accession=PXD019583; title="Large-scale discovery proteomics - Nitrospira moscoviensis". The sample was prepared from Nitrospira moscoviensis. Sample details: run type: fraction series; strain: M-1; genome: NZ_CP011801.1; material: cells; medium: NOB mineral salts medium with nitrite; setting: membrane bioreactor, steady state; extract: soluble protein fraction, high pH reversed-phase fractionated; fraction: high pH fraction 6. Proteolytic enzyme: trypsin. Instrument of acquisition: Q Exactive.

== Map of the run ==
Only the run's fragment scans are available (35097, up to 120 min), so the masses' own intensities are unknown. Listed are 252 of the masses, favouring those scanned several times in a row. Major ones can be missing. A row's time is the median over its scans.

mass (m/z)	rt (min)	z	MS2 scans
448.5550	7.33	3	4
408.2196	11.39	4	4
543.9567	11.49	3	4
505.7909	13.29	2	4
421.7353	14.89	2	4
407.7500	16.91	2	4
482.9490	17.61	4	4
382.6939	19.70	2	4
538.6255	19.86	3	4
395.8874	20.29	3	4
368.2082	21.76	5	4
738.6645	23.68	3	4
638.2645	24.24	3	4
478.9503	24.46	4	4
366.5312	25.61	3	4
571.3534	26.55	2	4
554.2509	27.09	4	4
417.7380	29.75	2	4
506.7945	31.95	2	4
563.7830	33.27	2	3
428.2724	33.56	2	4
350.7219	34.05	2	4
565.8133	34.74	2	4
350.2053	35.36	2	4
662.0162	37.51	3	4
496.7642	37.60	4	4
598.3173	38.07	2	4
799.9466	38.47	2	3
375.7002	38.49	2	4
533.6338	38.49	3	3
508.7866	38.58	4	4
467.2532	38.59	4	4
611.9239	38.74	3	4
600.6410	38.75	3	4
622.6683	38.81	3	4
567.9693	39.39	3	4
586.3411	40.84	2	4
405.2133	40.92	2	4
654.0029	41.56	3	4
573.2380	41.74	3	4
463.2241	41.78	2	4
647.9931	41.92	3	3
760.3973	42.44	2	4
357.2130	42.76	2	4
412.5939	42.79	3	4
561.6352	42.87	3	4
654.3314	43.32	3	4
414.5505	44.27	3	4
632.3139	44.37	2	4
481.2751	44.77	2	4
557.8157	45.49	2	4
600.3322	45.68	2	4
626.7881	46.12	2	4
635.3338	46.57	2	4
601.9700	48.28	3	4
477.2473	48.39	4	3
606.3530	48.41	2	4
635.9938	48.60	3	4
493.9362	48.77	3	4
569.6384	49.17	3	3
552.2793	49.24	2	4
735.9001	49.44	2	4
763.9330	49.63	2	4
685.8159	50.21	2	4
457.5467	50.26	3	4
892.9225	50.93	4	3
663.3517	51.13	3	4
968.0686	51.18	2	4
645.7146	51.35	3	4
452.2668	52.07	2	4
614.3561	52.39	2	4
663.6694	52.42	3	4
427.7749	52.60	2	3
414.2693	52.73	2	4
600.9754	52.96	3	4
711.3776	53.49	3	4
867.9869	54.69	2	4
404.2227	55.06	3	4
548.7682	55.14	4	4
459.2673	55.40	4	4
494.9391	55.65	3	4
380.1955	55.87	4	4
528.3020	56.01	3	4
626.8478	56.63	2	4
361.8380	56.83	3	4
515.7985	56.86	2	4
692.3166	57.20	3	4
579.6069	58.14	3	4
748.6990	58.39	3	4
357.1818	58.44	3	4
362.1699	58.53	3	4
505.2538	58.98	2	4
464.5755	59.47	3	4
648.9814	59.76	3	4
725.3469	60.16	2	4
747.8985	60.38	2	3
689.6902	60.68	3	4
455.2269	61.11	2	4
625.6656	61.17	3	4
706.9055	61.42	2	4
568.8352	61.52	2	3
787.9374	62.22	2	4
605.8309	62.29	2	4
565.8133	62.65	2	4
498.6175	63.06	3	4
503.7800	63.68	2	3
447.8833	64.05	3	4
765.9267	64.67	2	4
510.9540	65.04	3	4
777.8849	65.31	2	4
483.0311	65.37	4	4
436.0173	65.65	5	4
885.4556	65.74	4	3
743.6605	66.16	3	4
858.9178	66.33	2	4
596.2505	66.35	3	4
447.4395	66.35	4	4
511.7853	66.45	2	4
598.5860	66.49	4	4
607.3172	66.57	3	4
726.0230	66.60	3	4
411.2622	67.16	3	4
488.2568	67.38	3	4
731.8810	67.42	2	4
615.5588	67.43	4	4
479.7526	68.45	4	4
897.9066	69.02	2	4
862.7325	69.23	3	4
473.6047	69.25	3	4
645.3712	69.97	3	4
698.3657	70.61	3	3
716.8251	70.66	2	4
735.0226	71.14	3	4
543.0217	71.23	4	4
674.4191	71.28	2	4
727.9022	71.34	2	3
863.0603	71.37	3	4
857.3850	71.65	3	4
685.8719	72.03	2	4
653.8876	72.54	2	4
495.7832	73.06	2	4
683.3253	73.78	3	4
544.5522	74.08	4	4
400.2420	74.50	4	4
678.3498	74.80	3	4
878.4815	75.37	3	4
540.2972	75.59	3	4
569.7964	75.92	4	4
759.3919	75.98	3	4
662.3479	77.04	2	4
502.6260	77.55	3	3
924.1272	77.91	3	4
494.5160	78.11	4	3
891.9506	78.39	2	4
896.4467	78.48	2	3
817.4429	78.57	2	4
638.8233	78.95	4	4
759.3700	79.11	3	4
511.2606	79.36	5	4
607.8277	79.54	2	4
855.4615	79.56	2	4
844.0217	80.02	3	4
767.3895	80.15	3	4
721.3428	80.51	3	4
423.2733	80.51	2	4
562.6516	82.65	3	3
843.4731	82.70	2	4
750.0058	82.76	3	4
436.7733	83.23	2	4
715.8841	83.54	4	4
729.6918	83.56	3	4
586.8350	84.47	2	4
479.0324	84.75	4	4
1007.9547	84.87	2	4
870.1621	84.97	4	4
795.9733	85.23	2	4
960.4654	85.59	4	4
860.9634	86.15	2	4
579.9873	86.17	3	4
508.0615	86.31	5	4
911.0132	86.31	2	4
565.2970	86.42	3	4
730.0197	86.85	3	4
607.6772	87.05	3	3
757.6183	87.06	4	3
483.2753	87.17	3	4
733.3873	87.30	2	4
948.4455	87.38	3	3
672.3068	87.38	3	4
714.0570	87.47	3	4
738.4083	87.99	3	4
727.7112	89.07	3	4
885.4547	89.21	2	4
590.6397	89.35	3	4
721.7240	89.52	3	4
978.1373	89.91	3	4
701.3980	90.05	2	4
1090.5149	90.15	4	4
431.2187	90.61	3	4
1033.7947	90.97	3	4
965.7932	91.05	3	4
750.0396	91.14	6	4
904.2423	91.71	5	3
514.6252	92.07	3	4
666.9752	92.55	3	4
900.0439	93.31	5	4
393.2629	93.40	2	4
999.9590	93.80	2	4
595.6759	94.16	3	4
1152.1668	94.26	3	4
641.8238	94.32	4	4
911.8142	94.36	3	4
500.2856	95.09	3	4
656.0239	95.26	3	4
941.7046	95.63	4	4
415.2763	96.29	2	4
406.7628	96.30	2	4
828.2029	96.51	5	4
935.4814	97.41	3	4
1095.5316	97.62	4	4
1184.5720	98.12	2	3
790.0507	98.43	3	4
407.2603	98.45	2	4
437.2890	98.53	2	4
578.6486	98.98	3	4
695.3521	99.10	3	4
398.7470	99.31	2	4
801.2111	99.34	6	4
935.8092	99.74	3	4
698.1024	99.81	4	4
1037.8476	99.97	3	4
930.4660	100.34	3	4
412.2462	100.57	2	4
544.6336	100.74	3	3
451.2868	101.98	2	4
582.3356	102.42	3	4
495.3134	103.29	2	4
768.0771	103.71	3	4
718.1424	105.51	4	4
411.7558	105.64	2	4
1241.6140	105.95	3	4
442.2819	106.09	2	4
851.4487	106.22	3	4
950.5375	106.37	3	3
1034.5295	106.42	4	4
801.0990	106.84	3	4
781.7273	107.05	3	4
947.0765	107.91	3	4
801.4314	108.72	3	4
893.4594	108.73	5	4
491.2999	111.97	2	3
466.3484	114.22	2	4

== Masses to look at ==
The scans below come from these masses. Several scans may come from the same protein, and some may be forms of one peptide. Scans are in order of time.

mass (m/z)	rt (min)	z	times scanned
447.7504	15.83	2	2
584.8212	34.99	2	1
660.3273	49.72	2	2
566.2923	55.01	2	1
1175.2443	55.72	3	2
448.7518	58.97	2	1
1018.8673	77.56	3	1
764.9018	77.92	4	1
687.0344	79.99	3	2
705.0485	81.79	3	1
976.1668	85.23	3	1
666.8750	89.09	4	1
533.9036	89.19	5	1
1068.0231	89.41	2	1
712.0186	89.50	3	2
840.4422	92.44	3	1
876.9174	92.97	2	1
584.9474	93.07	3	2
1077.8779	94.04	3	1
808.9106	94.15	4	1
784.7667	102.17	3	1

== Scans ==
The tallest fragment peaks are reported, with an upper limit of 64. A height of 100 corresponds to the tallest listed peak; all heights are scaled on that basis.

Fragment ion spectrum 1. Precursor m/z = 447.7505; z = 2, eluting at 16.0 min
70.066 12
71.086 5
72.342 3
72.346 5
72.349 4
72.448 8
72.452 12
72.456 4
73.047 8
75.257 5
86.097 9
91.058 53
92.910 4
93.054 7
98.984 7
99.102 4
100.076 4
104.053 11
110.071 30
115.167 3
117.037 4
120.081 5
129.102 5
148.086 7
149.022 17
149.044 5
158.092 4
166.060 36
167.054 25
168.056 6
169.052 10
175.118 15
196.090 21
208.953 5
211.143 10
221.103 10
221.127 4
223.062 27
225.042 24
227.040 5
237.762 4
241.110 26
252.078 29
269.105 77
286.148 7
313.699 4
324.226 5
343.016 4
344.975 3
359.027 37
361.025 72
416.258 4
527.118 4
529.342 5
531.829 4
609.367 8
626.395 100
Assignment: MHPLIQR, probability 99%
Annotation: 626.40 -> y5, 269.11 -> b2, 110.07 -> imm H, 241.11 -> a2, 175.12 -> y1, 70.07 -> imm P, 104.05 -> imm M, 86.10 -> imm L/I, 609.37 -> y5-NH3, 286.15 -> y2-NH3, 324.23 -> internal PLI, 529.34 -> y4, 313.70 -> y5 2+, 416.26 -> y3, 158.09 -> y1-NH3

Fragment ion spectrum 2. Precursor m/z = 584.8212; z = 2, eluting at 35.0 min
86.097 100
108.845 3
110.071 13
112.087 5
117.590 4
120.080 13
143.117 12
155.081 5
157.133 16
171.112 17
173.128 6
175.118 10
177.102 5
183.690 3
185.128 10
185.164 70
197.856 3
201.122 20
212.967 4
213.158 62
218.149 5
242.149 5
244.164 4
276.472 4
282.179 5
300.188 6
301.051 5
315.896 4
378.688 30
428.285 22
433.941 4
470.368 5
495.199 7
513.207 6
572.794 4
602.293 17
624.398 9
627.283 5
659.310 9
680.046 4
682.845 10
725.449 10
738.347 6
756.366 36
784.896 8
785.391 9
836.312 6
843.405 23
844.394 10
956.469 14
Assignment: IVISPGPC(+57.02)TPK, probability 99%
Annotation: 86.10 -> imm L/I, 185.16 -> a2, 213.16 -> b2, 756.37 -> y7, 378.69 -> y7 2+, 843.41 -> y8, 201.12 -> internal IS, 602.29 -> y5, 956.47 -> y9, 659.31 -> y6, 300.19 -> internal VIS, 173.13 -> internal IS-CO, 513.21 -> internal PGPC(+57.02)T, 738.35 -> y7-H2O, 282.18 -> internal VIS-H2O, 155.08 -> internal PG, 244.16 -> y2

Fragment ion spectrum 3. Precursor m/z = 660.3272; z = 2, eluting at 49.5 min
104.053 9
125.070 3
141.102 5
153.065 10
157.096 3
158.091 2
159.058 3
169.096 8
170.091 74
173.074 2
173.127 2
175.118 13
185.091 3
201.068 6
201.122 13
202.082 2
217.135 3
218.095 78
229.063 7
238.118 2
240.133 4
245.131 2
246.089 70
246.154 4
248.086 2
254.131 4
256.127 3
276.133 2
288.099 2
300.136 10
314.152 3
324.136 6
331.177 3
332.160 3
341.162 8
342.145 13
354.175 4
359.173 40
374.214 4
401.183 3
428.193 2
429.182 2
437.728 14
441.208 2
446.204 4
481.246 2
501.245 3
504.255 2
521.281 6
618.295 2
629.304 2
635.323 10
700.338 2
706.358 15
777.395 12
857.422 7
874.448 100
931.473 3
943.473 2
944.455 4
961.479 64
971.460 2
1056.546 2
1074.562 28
Assignment: NMLSPAANFQAR, probability 90%
Annotation: 874.45 -> y8, 218.10 -> a2, 246.09 -> b2, 961.48 -> y9, 359.17 -> b3, 1074.56 -> y10, 706.36 -> y6, 437.73 -> y8 2+, 175.12 -> y1, 201.12 -> internal LS, 342.15 -> b3-NH3, 777.40 -> y7, 635.32 -> y5, 104.05 -> imm M, 169.10 -> internal PA, 341.16 -> b3-H2O, 229.06 -> b2-NH3, 857.42 -> y8-NH3, 521.28 -> y4, 141.10 -> internal PA-CO, 374.21 -> y3, 446.20 -> b4, 354.18 -> internal PAAN, 944.46 -> y9-NH3, 246.15 -> y2, 240.13 -> internal PAA, 501.25 -> internal PAANF, 217.14 -> internal ML-CO, 256.13 -> internal SPA, 157.10 -> internal SP-CO, 185.09 -> internal SP, 331.18 -> a3, 332.16 -> internal MLS, 314.15 -> internal MLS-H2O, 943.47 -> y9-H2O, 245.13 -> internal ML, 618.30 -> y5-NH3, 629.30 -> internal PAANFQ, 238.12 -> internal SPA-H2O, 428.19 -> b4-H2O, 429.18 -> b4-NH3, 481.25 -> y9 2+, 173.13 -> internal LS-CO, 276.13 -> internal FQ, 1056.55 -> y10-H2O, 504.26 -> y4-NH3, 158.09 -> y1-NH3

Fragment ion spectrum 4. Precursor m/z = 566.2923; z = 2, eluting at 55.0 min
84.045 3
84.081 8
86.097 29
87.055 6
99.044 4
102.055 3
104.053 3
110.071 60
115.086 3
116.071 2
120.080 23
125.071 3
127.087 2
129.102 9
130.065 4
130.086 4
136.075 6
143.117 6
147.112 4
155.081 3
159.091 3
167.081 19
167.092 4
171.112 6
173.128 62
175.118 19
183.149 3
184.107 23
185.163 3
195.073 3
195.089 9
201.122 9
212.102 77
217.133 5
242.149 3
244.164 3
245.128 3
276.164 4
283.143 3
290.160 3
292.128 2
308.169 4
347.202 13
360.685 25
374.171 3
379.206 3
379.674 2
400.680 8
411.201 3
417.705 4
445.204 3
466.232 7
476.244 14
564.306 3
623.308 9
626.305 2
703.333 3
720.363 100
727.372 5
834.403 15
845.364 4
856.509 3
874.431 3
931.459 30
Assignment: SLPNPFEATR, probability 99%
Annotation: 720.36 -> y6, 212.10 -> internal PN, 173.13 -> a2, 931.46 -> y8, 86.10 -> imm L/I, 360.69 -> y6 2+, 184.11 -> internal PN-CO, 120.08 -> imm F, 175.12 -> y1, 834.40 -> y7, 476.24 -> y4, 347.20 -> y3, 201.12 -> b2, 623.31 -> y5, 466.23 -> y8 2+, 87.06 -> imm N, 217.13 -> internal PF-CO, 417.71 -> y7 2+, 276.16 -> y2, 84.05 -> imm E-H2O, 445.20 -> internal PFEA, 245.13 -> internal PF, 703.33 -> y6-NH3, 102.06 -> imm E, 374.17 -> internal PFE
Looks chimeric with: HGLAIGHGHGPTDHFYFLER/4 at m/z 566.03, with 308.17 -> b3, 379.21 -> b4, 564.31 -> y4, 727.37 -> y5

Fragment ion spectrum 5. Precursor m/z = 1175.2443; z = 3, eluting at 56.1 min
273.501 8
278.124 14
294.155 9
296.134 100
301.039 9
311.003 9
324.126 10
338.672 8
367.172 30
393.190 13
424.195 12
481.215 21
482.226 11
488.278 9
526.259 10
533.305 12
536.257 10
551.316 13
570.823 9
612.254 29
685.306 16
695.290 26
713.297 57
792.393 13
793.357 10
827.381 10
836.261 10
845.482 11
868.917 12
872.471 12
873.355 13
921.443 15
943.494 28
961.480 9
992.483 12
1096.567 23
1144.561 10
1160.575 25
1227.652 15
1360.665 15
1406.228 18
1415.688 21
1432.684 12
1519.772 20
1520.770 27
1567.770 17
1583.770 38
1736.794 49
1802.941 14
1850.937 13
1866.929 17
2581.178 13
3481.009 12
Assignment: MIAAGLNEERLSAYGC(+57.02)RVHSFISDEDVIATAK, probability 55%
Annotation: 1520.77 -> b14 isotope, 1519.77 -> b14, 1567.77 -> b28 2+, 868.92 -> b16 2+

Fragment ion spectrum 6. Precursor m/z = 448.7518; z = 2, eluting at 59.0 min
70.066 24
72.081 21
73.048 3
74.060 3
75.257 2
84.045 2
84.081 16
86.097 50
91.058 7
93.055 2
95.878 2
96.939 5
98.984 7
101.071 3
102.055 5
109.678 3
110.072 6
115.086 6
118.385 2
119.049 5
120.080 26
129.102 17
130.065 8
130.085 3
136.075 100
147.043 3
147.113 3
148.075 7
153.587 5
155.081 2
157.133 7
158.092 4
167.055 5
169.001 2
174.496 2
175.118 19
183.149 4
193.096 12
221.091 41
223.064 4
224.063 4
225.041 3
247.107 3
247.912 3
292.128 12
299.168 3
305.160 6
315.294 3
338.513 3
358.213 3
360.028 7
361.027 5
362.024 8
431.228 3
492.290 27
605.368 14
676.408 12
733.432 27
Assignment: YGALGLFR, probability 99%
Annotation: 136.08 -> imm Y, 86.10 -> imm L/I, 221.09 -> b2, 492.29 -> y4, 733.43 -> y7, 120.08 -> imm F, 175.12 -> y1, 605.37 -> y5, 676.41 -> y6, 292.13 -> b3, 193.10 -> a2, 305.16 -> y2-NH3, 158.09 -> y1-NH3, 299.17 -> internal GALG

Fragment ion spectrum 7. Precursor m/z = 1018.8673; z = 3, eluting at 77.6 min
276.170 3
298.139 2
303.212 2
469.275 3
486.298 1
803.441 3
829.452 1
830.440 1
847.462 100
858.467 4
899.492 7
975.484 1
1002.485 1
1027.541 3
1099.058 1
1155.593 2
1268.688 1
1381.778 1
Assignment: ATFKPEALPC(+57.02)TLSAGELIQQPIEAADRK, probability 90%
Annotation: 899.49 -> y8, 858.47 -> b8, 1027.54 -> y9, 1155.59 -> y10, 303.21 -> y2, 1268.69 -> y11, 1099.06 -> y20 2+, 1381.78 -> y12

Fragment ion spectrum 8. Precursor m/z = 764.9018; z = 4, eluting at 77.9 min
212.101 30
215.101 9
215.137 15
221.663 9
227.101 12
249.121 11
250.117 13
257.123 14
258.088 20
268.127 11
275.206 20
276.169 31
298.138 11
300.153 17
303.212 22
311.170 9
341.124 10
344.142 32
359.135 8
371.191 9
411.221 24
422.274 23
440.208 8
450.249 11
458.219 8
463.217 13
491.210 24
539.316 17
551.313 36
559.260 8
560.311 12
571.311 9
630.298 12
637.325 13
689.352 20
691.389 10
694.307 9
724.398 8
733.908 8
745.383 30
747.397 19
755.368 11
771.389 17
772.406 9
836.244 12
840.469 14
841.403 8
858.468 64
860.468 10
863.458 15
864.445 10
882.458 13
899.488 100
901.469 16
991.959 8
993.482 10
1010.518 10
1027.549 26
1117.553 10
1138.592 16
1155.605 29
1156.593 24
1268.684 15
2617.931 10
Assignment: ATFKPEALPC(+57.02)TLSAGELIQQPIEAADRK picked at isotope +2, probability 90%
Annotation: 899.49 -> y8, 858.47 -> b8, 745.38 -> b7, 1155.61 -> y10, 1027.55 -> y9, 411.22 -> internal PEAL, 303.21 -> y2, 689.35 -> y6, 747.40 -> y13-NH3 2+, 300.15 -> internal GEL, 1268.68 -> y11, 863.46 -> y16 2+, 882.46 -> y8-NH3, 560.31 -> y5, 450.25 -> y8 2+, 298.14 -> internal PEA, 691.39 -> y12 2+, 341.12 -> internal PC(+57.02)T-H2O, 1010.52 -> y9-NH3, 371.19 -> internal AGEL, 359.14 -> internal PC(+57.02)T

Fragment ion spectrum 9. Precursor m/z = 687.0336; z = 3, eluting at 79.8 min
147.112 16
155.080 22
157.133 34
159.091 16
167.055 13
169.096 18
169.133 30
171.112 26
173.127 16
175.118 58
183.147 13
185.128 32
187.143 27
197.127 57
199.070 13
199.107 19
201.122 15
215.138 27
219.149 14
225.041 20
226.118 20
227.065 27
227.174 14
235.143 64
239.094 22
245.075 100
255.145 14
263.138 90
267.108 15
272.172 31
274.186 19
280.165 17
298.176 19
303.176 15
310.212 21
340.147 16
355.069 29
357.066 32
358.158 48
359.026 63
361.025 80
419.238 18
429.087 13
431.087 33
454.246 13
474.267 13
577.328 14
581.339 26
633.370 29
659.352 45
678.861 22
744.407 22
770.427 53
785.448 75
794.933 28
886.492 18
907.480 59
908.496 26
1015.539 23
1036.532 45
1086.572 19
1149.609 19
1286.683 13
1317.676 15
Assignment: EDLLTLGPALEHHTLFPR, probability 99%
Annotation: 245.08 -> b2, 907.48 -> y7, 175.12 -> y1, 770.43 -> y6, 358.16 -> b3, 659.35 -> y11 2+, 1036.53 -> y8, 272.17 -> y2, 633.37 -> y5, 794.93 -> y14 2+, 227.07 -> b2-H2O, 678.86 -> y12-H2O 2+, 744.41 -> y13 2+, 226.12 -> internal GPA, 1149.61 -> y9, 419.24 -> y3, 340.15 -> b3-H2O, 255.15 -> y2-NH3, 454.25 -> y7 2+

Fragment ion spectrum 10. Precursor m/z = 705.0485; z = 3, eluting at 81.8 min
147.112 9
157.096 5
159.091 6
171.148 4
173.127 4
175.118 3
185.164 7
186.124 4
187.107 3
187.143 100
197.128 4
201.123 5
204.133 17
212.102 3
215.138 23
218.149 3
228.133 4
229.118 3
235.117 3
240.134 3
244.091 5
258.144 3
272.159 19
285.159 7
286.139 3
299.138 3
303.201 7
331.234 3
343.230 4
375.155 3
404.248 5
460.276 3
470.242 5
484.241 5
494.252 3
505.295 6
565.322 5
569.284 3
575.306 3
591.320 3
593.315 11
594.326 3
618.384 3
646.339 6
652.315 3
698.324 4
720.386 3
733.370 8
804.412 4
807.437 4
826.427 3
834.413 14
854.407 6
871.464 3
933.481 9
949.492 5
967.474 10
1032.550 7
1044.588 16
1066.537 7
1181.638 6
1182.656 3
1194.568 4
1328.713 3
Assignment: no confident match

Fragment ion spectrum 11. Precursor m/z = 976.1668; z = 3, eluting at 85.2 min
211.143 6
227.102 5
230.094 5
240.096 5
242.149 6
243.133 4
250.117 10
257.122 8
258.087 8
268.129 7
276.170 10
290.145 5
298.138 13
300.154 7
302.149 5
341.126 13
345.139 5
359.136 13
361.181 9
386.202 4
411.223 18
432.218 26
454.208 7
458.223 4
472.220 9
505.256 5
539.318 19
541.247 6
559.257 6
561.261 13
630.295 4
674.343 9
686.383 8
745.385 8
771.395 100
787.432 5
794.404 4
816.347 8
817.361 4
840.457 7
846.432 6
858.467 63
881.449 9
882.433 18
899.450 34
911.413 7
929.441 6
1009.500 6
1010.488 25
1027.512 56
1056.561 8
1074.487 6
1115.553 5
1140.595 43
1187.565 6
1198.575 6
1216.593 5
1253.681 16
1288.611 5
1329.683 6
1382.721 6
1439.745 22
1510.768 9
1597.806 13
Relative to scan 7, this peptide measures about 128.10 Da lighter. Recurring here: scan 7's b8. Moved by the same mass: scan 7's y8 to 771.40 (y7 here), y9 to 899.45 (y8 here), y10 to 1027.51 (y9 here), y11 to 1140.60 (y10 here), y12 to 1253.68 (y11 here).
Assignment: ATFKPEALPC(+57.02)TLSAGELIQQPIEAADR, probability 99%
Annotation: 771.40 -> y7, 858.47 -> b8, 1027.51 -> y9, 1140.60 -> y10, 899.45 -> y8, 432.22 -> y4, 1010.49 -> y9-NH3, 1439.75 -> y13, 411.22 -> internal PEAL, 882.43 -> y8-NH3, 1253.68 -> y11, 561.26 -> y5, 359.14 -> internal PC(+57.02)T, 1597.81 -> y15, 341.13 -> internal PC(+57.02)T-H2O, 298.14 -> internal PEA, 276.17 -> internal FK, 472.22 -> internal LPC(+57.02)T, 361.18 -> y3, 674.34 -> b6, 1510.77 -> y14, 881.45 -> y8-H2O, 745.39 -> b7, 257.12 -> internal QQ, 300.15 -> internal GEL, 840.46 -> b8-H2O, 1009.50 -> y9-H2O, 211.14 -> internal LP, 242.15 -> internal IQ, 1382.72 -> y12, 1198.58 -> b11-H2O, 1329.68 -> b12, 505.26 -> y9-H2O 2+, 290.15 -> y2, 1115.55 -> b10, 1216.59 -> b11, 302.15 -> b3-H2O, 227.10 -> internal PE, 345.14 -> internal SAGE, 386.20 -> y7 2+, 243.13 -> internal EL

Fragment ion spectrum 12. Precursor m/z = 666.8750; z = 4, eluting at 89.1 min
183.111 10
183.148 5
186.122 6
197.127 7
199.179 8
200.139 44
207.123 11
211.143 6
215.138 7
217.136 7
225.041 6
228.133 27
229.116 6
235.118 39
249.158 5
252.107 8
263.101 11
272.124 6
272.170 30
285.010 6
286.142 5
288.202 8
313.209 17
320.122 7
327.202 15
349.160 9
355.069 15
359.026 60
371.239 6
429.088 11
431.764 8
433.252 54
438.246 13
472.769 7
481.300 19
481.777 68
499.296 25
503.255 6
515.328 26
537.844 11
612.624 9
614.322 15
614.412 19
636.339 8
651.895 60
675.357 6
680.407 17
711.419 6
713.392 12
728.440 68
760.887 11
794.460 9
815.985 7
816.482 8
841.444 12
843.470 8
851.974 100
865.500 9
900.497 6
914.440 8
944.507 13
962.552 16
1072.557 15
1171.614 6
Assignment: RREPPLLVILDGVEDPHNVGAVLR, probability 99%
Annotation: 851.97 -> b15 2+, 728.44 -> y7, 481.78 -> y9 2+, 651.90 -> b11 2+, 433.25 -> y8 2+, 235.12 -> internal PH, 228.13 -> internal VGA, 515.33 -> y5, 481.30 -> b8 2+, 680.41 -> b12 2+, 313.21 -> b2, 962.55 -> y9, 327.20 -> internal VGAV, 207.12 -> internal PH-CO, 537.84 -> b9 2+, 349.16 -> internal PHN, 794.46 -> b14 2+, 865.50 -> y8, 843.47 -> b15-NH3 2+, 431.76 -> b7 2+, 288.20 -> y2, 252.11 -> internal HN, 900.50 -> b16 2+, 229.12 -> internal LD, 211.14 -> internal PL, 711.42 -> y7-NH3, 272.12 -> internal DGV, 183.15 -> internal PL-CO

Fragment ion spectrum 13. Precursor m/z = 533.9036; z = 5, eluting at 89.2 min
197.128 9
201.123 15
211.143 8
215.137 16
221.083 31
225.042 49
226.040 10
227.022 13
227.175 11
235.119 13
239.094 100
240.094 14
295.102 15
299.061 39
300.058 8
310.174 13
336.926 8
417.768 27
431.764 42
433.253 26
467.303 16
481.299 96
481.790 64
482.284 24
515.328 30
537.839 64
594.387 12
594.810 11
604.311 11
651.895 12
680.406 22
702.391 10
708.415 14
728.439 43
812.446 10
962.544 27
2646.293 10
Assignment: RREPPLLVILDGVEDPHNVGAVLR picked at isotope +1, probability 90%
Annotation: 481.30 -> b8 2+, 537.84 -> b9 2+, 728.44 -> y7, 431.76 -> b7 2+, 515.33 -> y5, 962.54 -> y9, 433.25 -> y8 2+, 680.41 -> b12 2+, 235.12 -> internal PH, 594.39 -> b10 2+, 651.90 -> b11 2+, 227.18 -> internal LL, 594.81 -> y11-H2O 2+, 211.14 -> internal PL

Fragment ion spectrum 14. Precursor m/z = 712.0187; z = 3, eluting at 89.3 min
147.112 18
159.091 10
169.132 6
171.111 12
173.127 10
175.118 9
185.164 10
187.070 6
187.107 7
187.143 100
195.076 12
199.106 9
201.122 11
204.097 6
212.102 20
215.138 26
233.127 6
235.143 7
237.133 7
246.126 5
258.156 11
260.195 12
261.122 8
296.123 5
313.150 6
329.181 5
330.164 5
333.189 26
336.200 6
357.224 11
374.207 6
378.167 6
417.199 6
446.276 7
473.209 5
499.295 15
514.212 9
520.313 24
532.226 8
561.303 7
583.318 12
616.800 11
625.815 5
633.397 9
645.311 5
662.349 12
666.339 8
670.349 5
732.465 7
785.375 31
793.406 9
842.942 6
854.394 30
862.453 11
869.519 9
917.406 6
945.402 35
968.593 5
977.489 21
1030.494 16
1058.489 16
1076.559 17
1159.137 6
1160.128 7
Assignment: TRVPESDC(+57.02)IVDSLTDIWK, probability 99%
Annotation: 945.40 -> b8, 785.38 -> b7, 333.19 -> y2, 977.49 -> y8, 147.11 -> y1, 1076.56 -> y9, 1030.49 -> a9, 1058.49 -> b9, 583.32 -> b5, 662.35 -> y5, 357.22 -> b3, 258.16 -> b2, 159.09 -> imm W, 666.34 -> y11-H2O 2+, 446.28 -> y3, 561.30 -> y4, 417.20 -> internal DSLT, 917.41 -> a8, 330.16 -> internal LTD, 473.21 -> b8 2+, 670.35 -> b6

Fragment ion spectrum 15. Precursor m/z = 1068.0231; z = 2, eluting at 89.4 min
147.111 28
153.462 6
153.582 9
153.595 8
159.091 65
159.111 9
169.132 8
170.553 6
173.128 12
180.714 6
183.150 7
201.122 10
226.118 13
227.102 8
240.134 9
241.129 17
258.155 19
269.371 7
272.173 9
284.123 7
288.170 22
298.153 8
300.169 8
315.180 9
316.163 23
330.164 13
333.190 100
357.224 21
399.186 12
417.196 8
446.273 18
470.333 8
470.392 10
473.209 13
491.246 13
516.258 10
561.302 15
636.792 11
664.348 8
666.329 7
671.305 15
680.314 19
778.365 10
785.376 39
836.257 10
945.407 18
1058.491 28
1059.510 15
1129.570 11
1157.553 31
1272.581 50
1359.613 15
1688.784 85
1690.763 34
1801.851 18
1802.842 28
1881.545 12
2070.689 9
Assignment: TRVPESDC(+57.02)IVDSLTDIWK picked at isotope +1, probability 99%
Annotation: 333.19 -> y2, 1688.78 -> b15, 159.09 -> imm W, 1272.58 -> b11, 785.38 -> b7, 1157.55 -> b10, 147.11 -> y1, 1802.84 -> b16 isotope, 1058.49 -> b9, 316.16 -> y2-NH3, 357.22 -> b3, 258.16 -> b2, 680.31 -> b12 2+, 1801.85 -> b16, 446.27 -> y3, 945.41 -> b8, 241.13 -> b2-NH3, 671.31 -> b12-H2O 2+, 561.30 -> y4, 1359.61 -> b12, 330.16 -> internal LTD, 173.13 -> internal SL-CO, 636.79 -> b11 2+, 201.12 -> internal SL, 778.37 -> b14-H2O 2+, 315.18 -> y2-H2O, 272.17 -> internal IW-CO, 417.20 -> internal DSLT, 300.17 -> internal IW, 227.10 -> internal PE, 666.33 -> y11-H2O 2+

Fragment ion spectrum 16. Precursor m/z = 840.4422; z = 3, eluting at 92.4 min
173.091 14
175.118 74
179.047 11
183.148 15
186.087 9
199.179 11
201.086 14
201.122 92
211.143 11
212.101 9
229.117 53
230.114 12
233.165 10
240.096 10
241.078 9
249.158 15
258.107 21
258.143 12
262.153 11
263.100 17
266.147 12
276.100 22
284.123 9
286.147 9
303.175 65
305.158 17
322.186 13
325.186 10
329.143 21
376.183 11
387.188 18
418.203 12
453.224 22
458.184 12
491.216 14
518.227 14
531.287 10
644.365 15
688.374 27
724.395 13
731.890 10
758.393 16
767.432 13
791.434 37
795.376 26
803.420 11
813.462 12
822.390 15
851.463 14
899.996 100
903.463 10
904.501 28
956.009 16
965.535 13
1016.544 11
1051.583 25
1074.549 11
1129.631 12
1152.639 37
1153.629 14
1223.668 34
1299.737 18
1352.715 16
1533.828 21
Assignment: DLFDVEPPAPHGIILTNPPYGVR picked at isotope +2, probability 99%
Annotation: 900.00 -> y17 2+, 201.12 -> a2, 175.12 -> y1, 229.12 -> b2, 688.37 -> y6, 1533.83 -> y14, 1299.74 -> y12, 956.01 -> y18-NH3 2+, 491.22 -> b4, 851.46 -> y16 2+, 767.43 -> y14 2+, 266.15 -> internal PPA, 1129.63 -> y10, 376.18 -> b3, 1016.54 -> y9, 903.46 -> y8

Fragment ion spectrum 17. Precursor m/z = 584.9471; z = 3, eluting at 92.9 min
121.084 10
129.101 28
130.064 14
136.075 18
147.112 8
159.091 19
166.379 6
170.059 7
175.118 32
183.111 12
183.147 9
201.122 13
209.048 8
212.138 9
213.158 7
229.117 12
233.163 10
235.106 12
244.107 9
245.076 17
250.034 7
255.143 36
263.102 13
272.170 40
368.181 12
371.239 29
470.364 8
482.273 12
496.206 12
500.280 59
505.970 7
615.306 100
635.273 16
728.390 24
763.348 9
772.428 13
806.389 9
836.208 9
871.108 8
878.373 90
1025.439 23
Assignment: GWRDTFDFLDEVPR, probability 99%
Annotation: 615.31 -> y5, 878.37 -> b7, 500.28 -> y4, 272.17 -> y2, 255.14 -> y2-NH3, 175.12 -> y1, 371.24 -> y3, 728.39 -> y6, 1025.44 -> b8, 159.09 -> imm W, 245.08 -> internal DE, 201.12 -> internal LD-CO, 263.10 -> internal FD, 482.27 -> y4-H2O, 229.12 -> internal LD, 235.11 -> internal FD-CO, 763.35 -> b6, 244.11 -> b2

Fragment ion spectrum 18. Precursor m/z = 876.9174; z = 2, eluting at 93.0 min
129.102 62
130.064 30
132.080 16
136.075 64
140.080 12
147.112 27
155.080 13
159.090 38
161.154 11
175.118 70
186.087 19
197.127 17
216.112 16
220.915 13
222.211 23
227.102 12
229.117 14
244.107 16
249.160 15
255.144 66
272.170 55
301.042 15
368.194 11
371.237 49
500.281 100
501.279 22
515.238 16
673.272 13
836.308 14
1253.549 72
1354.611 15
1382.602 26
Same neutral mass as scan 17, in a different charge state and at about the same time. The peaks in common include that scan's b2, y1, y2, y3 and y4.
Assignment: GWRDTFDFLDEVPR, probability 90%
Annotation: 500.28 -> y4, 1253.55 -> b10, 175.12 -> y1, 255.14 -> y2-NH3, 272.17 -> y2, 371.24 -> y3, 159.09 -> imm W, 1382.60 -> b11, 197.13 -> internal VP, 216.11 -> a2, 244.11 -> b2, 515.24 -> b4, 229.12 -> internal LD

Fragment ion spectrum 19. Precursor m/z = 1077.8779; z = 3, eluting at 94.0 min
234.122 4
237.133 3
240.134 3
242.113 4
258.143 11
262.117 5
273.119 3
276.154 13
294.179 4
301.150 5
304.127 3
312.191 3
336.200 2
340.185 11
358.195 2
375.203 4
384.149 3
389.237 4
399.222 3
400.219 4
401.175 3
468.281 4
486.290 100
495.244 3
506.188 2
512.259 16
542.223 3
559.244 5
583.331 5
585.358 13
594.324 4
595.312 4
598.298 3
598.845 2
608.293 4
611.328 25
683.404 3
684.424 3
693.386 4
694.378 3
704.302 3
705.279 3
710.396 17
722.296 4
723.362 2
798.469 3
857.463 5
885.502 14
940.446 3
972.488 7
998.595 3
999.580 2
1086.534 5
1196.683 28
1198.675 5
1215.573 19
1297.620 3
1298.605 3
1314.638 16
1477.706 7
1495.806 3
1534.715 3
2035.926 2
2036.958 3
Assignment: NFIHVVFDNEVYGTTGNQPTISNVVPLEK, probability 99%
Annotation: 486.29 -> y4, 1196.68 -> y11, 611.33 -> b5, 1215.57 -> b10, 710.40 -> b6, 512.26 -> b4, 1314.64 -> b11, 885.50 -> y8, 585.36 -> y5, 276.15 -> y2, 340.19 -> internal PLE, 258.14 -> y2-H2O, 972.49 -> b8, 1477.71 -> b12, 1086.53 -> b9, 262.12 -> b2, 301.15 -> internal SNV, 857.46 -> b7, 583.33 -> a5, 608.29 -> b10 2+, 400.22 -> internal SNVV, 375.20 -> b3, 389.24 -> y3, 468.28 -> y4-H2O, 234.12 -> a2, 294.18 -> internal PTI-H2O, 1297.62 -> b11-NH3, 237.13 -> internal HV, 684.42 -> y6, 798.47 -> y7, 273.12 -> internal TGN, 399.22 -> internal PTIS, 1495.81 -> y14, 312.19 -> internal PTI, 401.18 -> internal TGNQ, 1534.72 -> b13, 336.20 -> internal HVV, 598.85 -> y11 2+, 2035.93 -> b18, 506.19 -> internal FDNE

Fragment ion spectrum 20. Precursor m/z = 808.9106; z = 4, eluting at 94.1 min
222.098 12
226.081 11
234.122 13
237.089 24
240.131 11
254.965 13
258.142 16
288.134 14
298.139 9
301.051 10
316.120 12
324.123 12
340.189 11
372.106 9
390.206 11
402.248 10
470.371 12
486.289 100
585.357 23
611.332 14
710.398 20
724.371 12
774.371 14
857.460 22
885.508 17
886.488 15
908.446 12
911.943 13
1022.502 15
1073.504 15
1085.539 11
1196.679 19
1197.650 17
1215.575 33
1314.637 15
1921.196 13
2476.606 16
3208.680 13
Assignment: NFIHVVFDNEVYGTTGNQPTISNVVPLEK picked at isotope +1, probability 85%
Annotation: 486.29 -> y4, 1215.58 -> b10, 585.36 -> y5, 857.46 -> b7, 710.40 -> b6, 1196.68 -> y11, 885.51 -> y8, 258.14 -> y2-H2O, 1314.64 -> b11, 611.33 -> b5, 234.12 -> a2

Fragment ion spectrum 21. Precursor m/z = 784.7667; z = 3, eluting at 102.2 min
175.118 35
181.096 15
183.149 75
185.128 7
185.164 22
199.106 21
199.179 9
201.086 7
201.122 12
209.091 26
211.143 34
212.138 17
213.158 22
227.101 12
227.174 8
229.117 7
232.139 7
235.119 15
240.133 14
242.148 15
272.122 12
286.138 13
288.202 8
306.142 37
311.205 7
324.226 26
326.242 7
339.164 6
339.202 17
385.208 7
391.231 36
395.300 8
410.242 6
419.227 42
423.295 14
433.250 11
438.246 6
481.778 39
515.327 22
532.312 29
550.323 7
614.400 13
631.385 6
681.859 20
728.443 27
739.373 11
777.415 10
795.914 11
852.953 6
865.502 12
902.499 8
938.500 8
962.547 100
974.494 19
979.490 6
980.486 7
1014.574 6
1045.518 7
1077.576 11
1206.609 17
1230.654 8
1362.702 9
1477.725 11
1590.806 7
Relative to scan 12, this peptide measures about 312.19 Da lighter. The peaks in common include scan 12's y2, y5, y7, y8, y8 2+, y9 and y9 2+.
Assignment: EPPLLVILDGVEDPHNVGAVLR, probability 99%
Annotation: 962.55 -> y9, 183.15 -> internal PL-CO, 419.23 -> b4-H2O, 481.78 -> y9 2+, 306.14 -> b3-H2O, 175.12 -> y1, 211.14 -> internal PL, 532.31 -> b5-H2O, 728.44 -> y7, 209.09 -> b2-H2O, 324.23 -> internal PLL, 185.16 -> internal LV-CO, 515.33 -> y5, 213.16 -> internal LV, 199.11 -> a2, 681.86 -> y13 2+, 974.49 -> b19-H2O 2+, 1206.61 -> y11, 235.12 -> internal PH, 423.30 -> internal PLLV, 614.40 -> y6, 286.14 -> internal LDG, 865.50 -> y8, 201.12 -> internal LD-CO, 227.10 -> b2, 272.12 -> internal DGV, 433.25 -> y8 2+, 1477.73 -> y14, 1077.58 -> y10, 795.91 -> y15 2+, 739.37 -> y14 2+, 199.18 -> internal LL-CO, 1362.70 -> y13, 227.17 -> internal LL, 288.20 -> y2, 229.12 -> internal LD, 385.21 -> internal LDGV, 1590.81 -> y15, 326.24 -> internal LLV, 550.32 -> b5, 631.39 -> b6-H2O

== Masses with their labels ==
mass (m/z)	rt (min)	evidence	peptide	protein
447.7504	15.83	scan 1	MHPLIQR	nuoC
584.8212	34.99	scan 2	IVISPGPC(+57.02)TPK	pabA
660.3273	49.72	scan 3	NMLSPAANFQAR	Alginate export domain-containing protein (A0A0K2GIM6)
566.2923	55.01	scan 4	SLPNPFEATR	pabA
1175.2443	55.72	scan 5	MIAAGLNEERLSAYGC(+57.02)RVHSFISDEDVIATAK (uncertain)	cbiC, if the peptide is right
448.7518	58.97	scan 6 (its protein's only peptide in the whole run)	YGALGLFR	mntB (rests on one peptide)
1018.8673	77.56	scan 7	ATFKPEALPC(+57.02)TLSAGELIQQPIEAADRK	dapF
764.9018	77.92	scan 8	ATFKPEALPC(+57.02)TLSAGELIQQPIEAADRK picked at isotope +2	dapF
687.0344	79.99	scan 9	EDLLTLGPALEHHTLFPR	dapF
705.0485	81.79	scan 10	unknown	-
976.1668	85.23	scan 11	ATFKPEALPC(+57.02)TLSAGELIQQPIEAADR	dapF
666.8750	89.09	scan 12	RREPPLLVILDGVEDPHNVGAVLR	yacO
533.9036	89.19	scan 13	RREPPLLVILDGVEDPHNVGAVLR picked at isotope +1	yacO
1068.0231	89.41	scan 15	TRVPESDC(+57.02)IVDSLTDIWK picked at isotope +1	nuoC
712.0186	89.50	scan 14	TRVPESDC(+57.02)IVDSLTDIWK	nuoC
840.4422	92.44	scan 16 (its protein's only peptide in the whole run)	DLFDVEPPAPHGIILTNPPYGVR picked at isotope +2	rlmL (rests on one peptide)
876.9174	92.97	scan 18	GWRDTFDFLDEVPR	nuoC
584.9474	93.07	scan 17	GWRDTFDFLDEVPR	nuoC
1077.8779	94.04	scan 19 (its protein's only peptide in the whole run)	NFIHVVFDNEVYGTTGNQPTISNVVPLEK	comE (rests on one peptide)
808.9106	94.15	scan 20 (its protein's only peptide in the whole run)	NFIHVVFDNEVYGTTGNQPTISNVVPLEK picked at isotope +1	comE (rests on one peptide)
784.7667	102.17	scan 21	EPPLLVILDGVEDPHNVGAVLR	yacO

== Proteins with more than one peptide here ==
- Scans 1, 14, 15, 17 and 18: 3 peptides of NADH-quinone oxidoreductase subunit C (nuoC, A0A0K2G6P8). These scans cover residues 1-7, 87-104 and 152-165 of its 165 residues.
- Scans 2 and 4: 2 peptides of Aminodeoxychorismate synthase, subunit II (pabA, A0A0K2GDM0). These scans cover residues 47-57 and 117-126 of its 187 residues.
- Scans 7, 8, 9 and 11: 3 peptides of Diaminopimelate epimerase (dapF, A0A0K2G7Y1). These scans cover residues 126-153 and 179-196 of its 289 residues.
- Scans 12, 13 and 21: 2 peptides of Putative TrmH family tRNA/rRNA methyltransferase YacO (yacO, A0A0K2GJM8). These scans cover residues 98-121 of its 256 residues.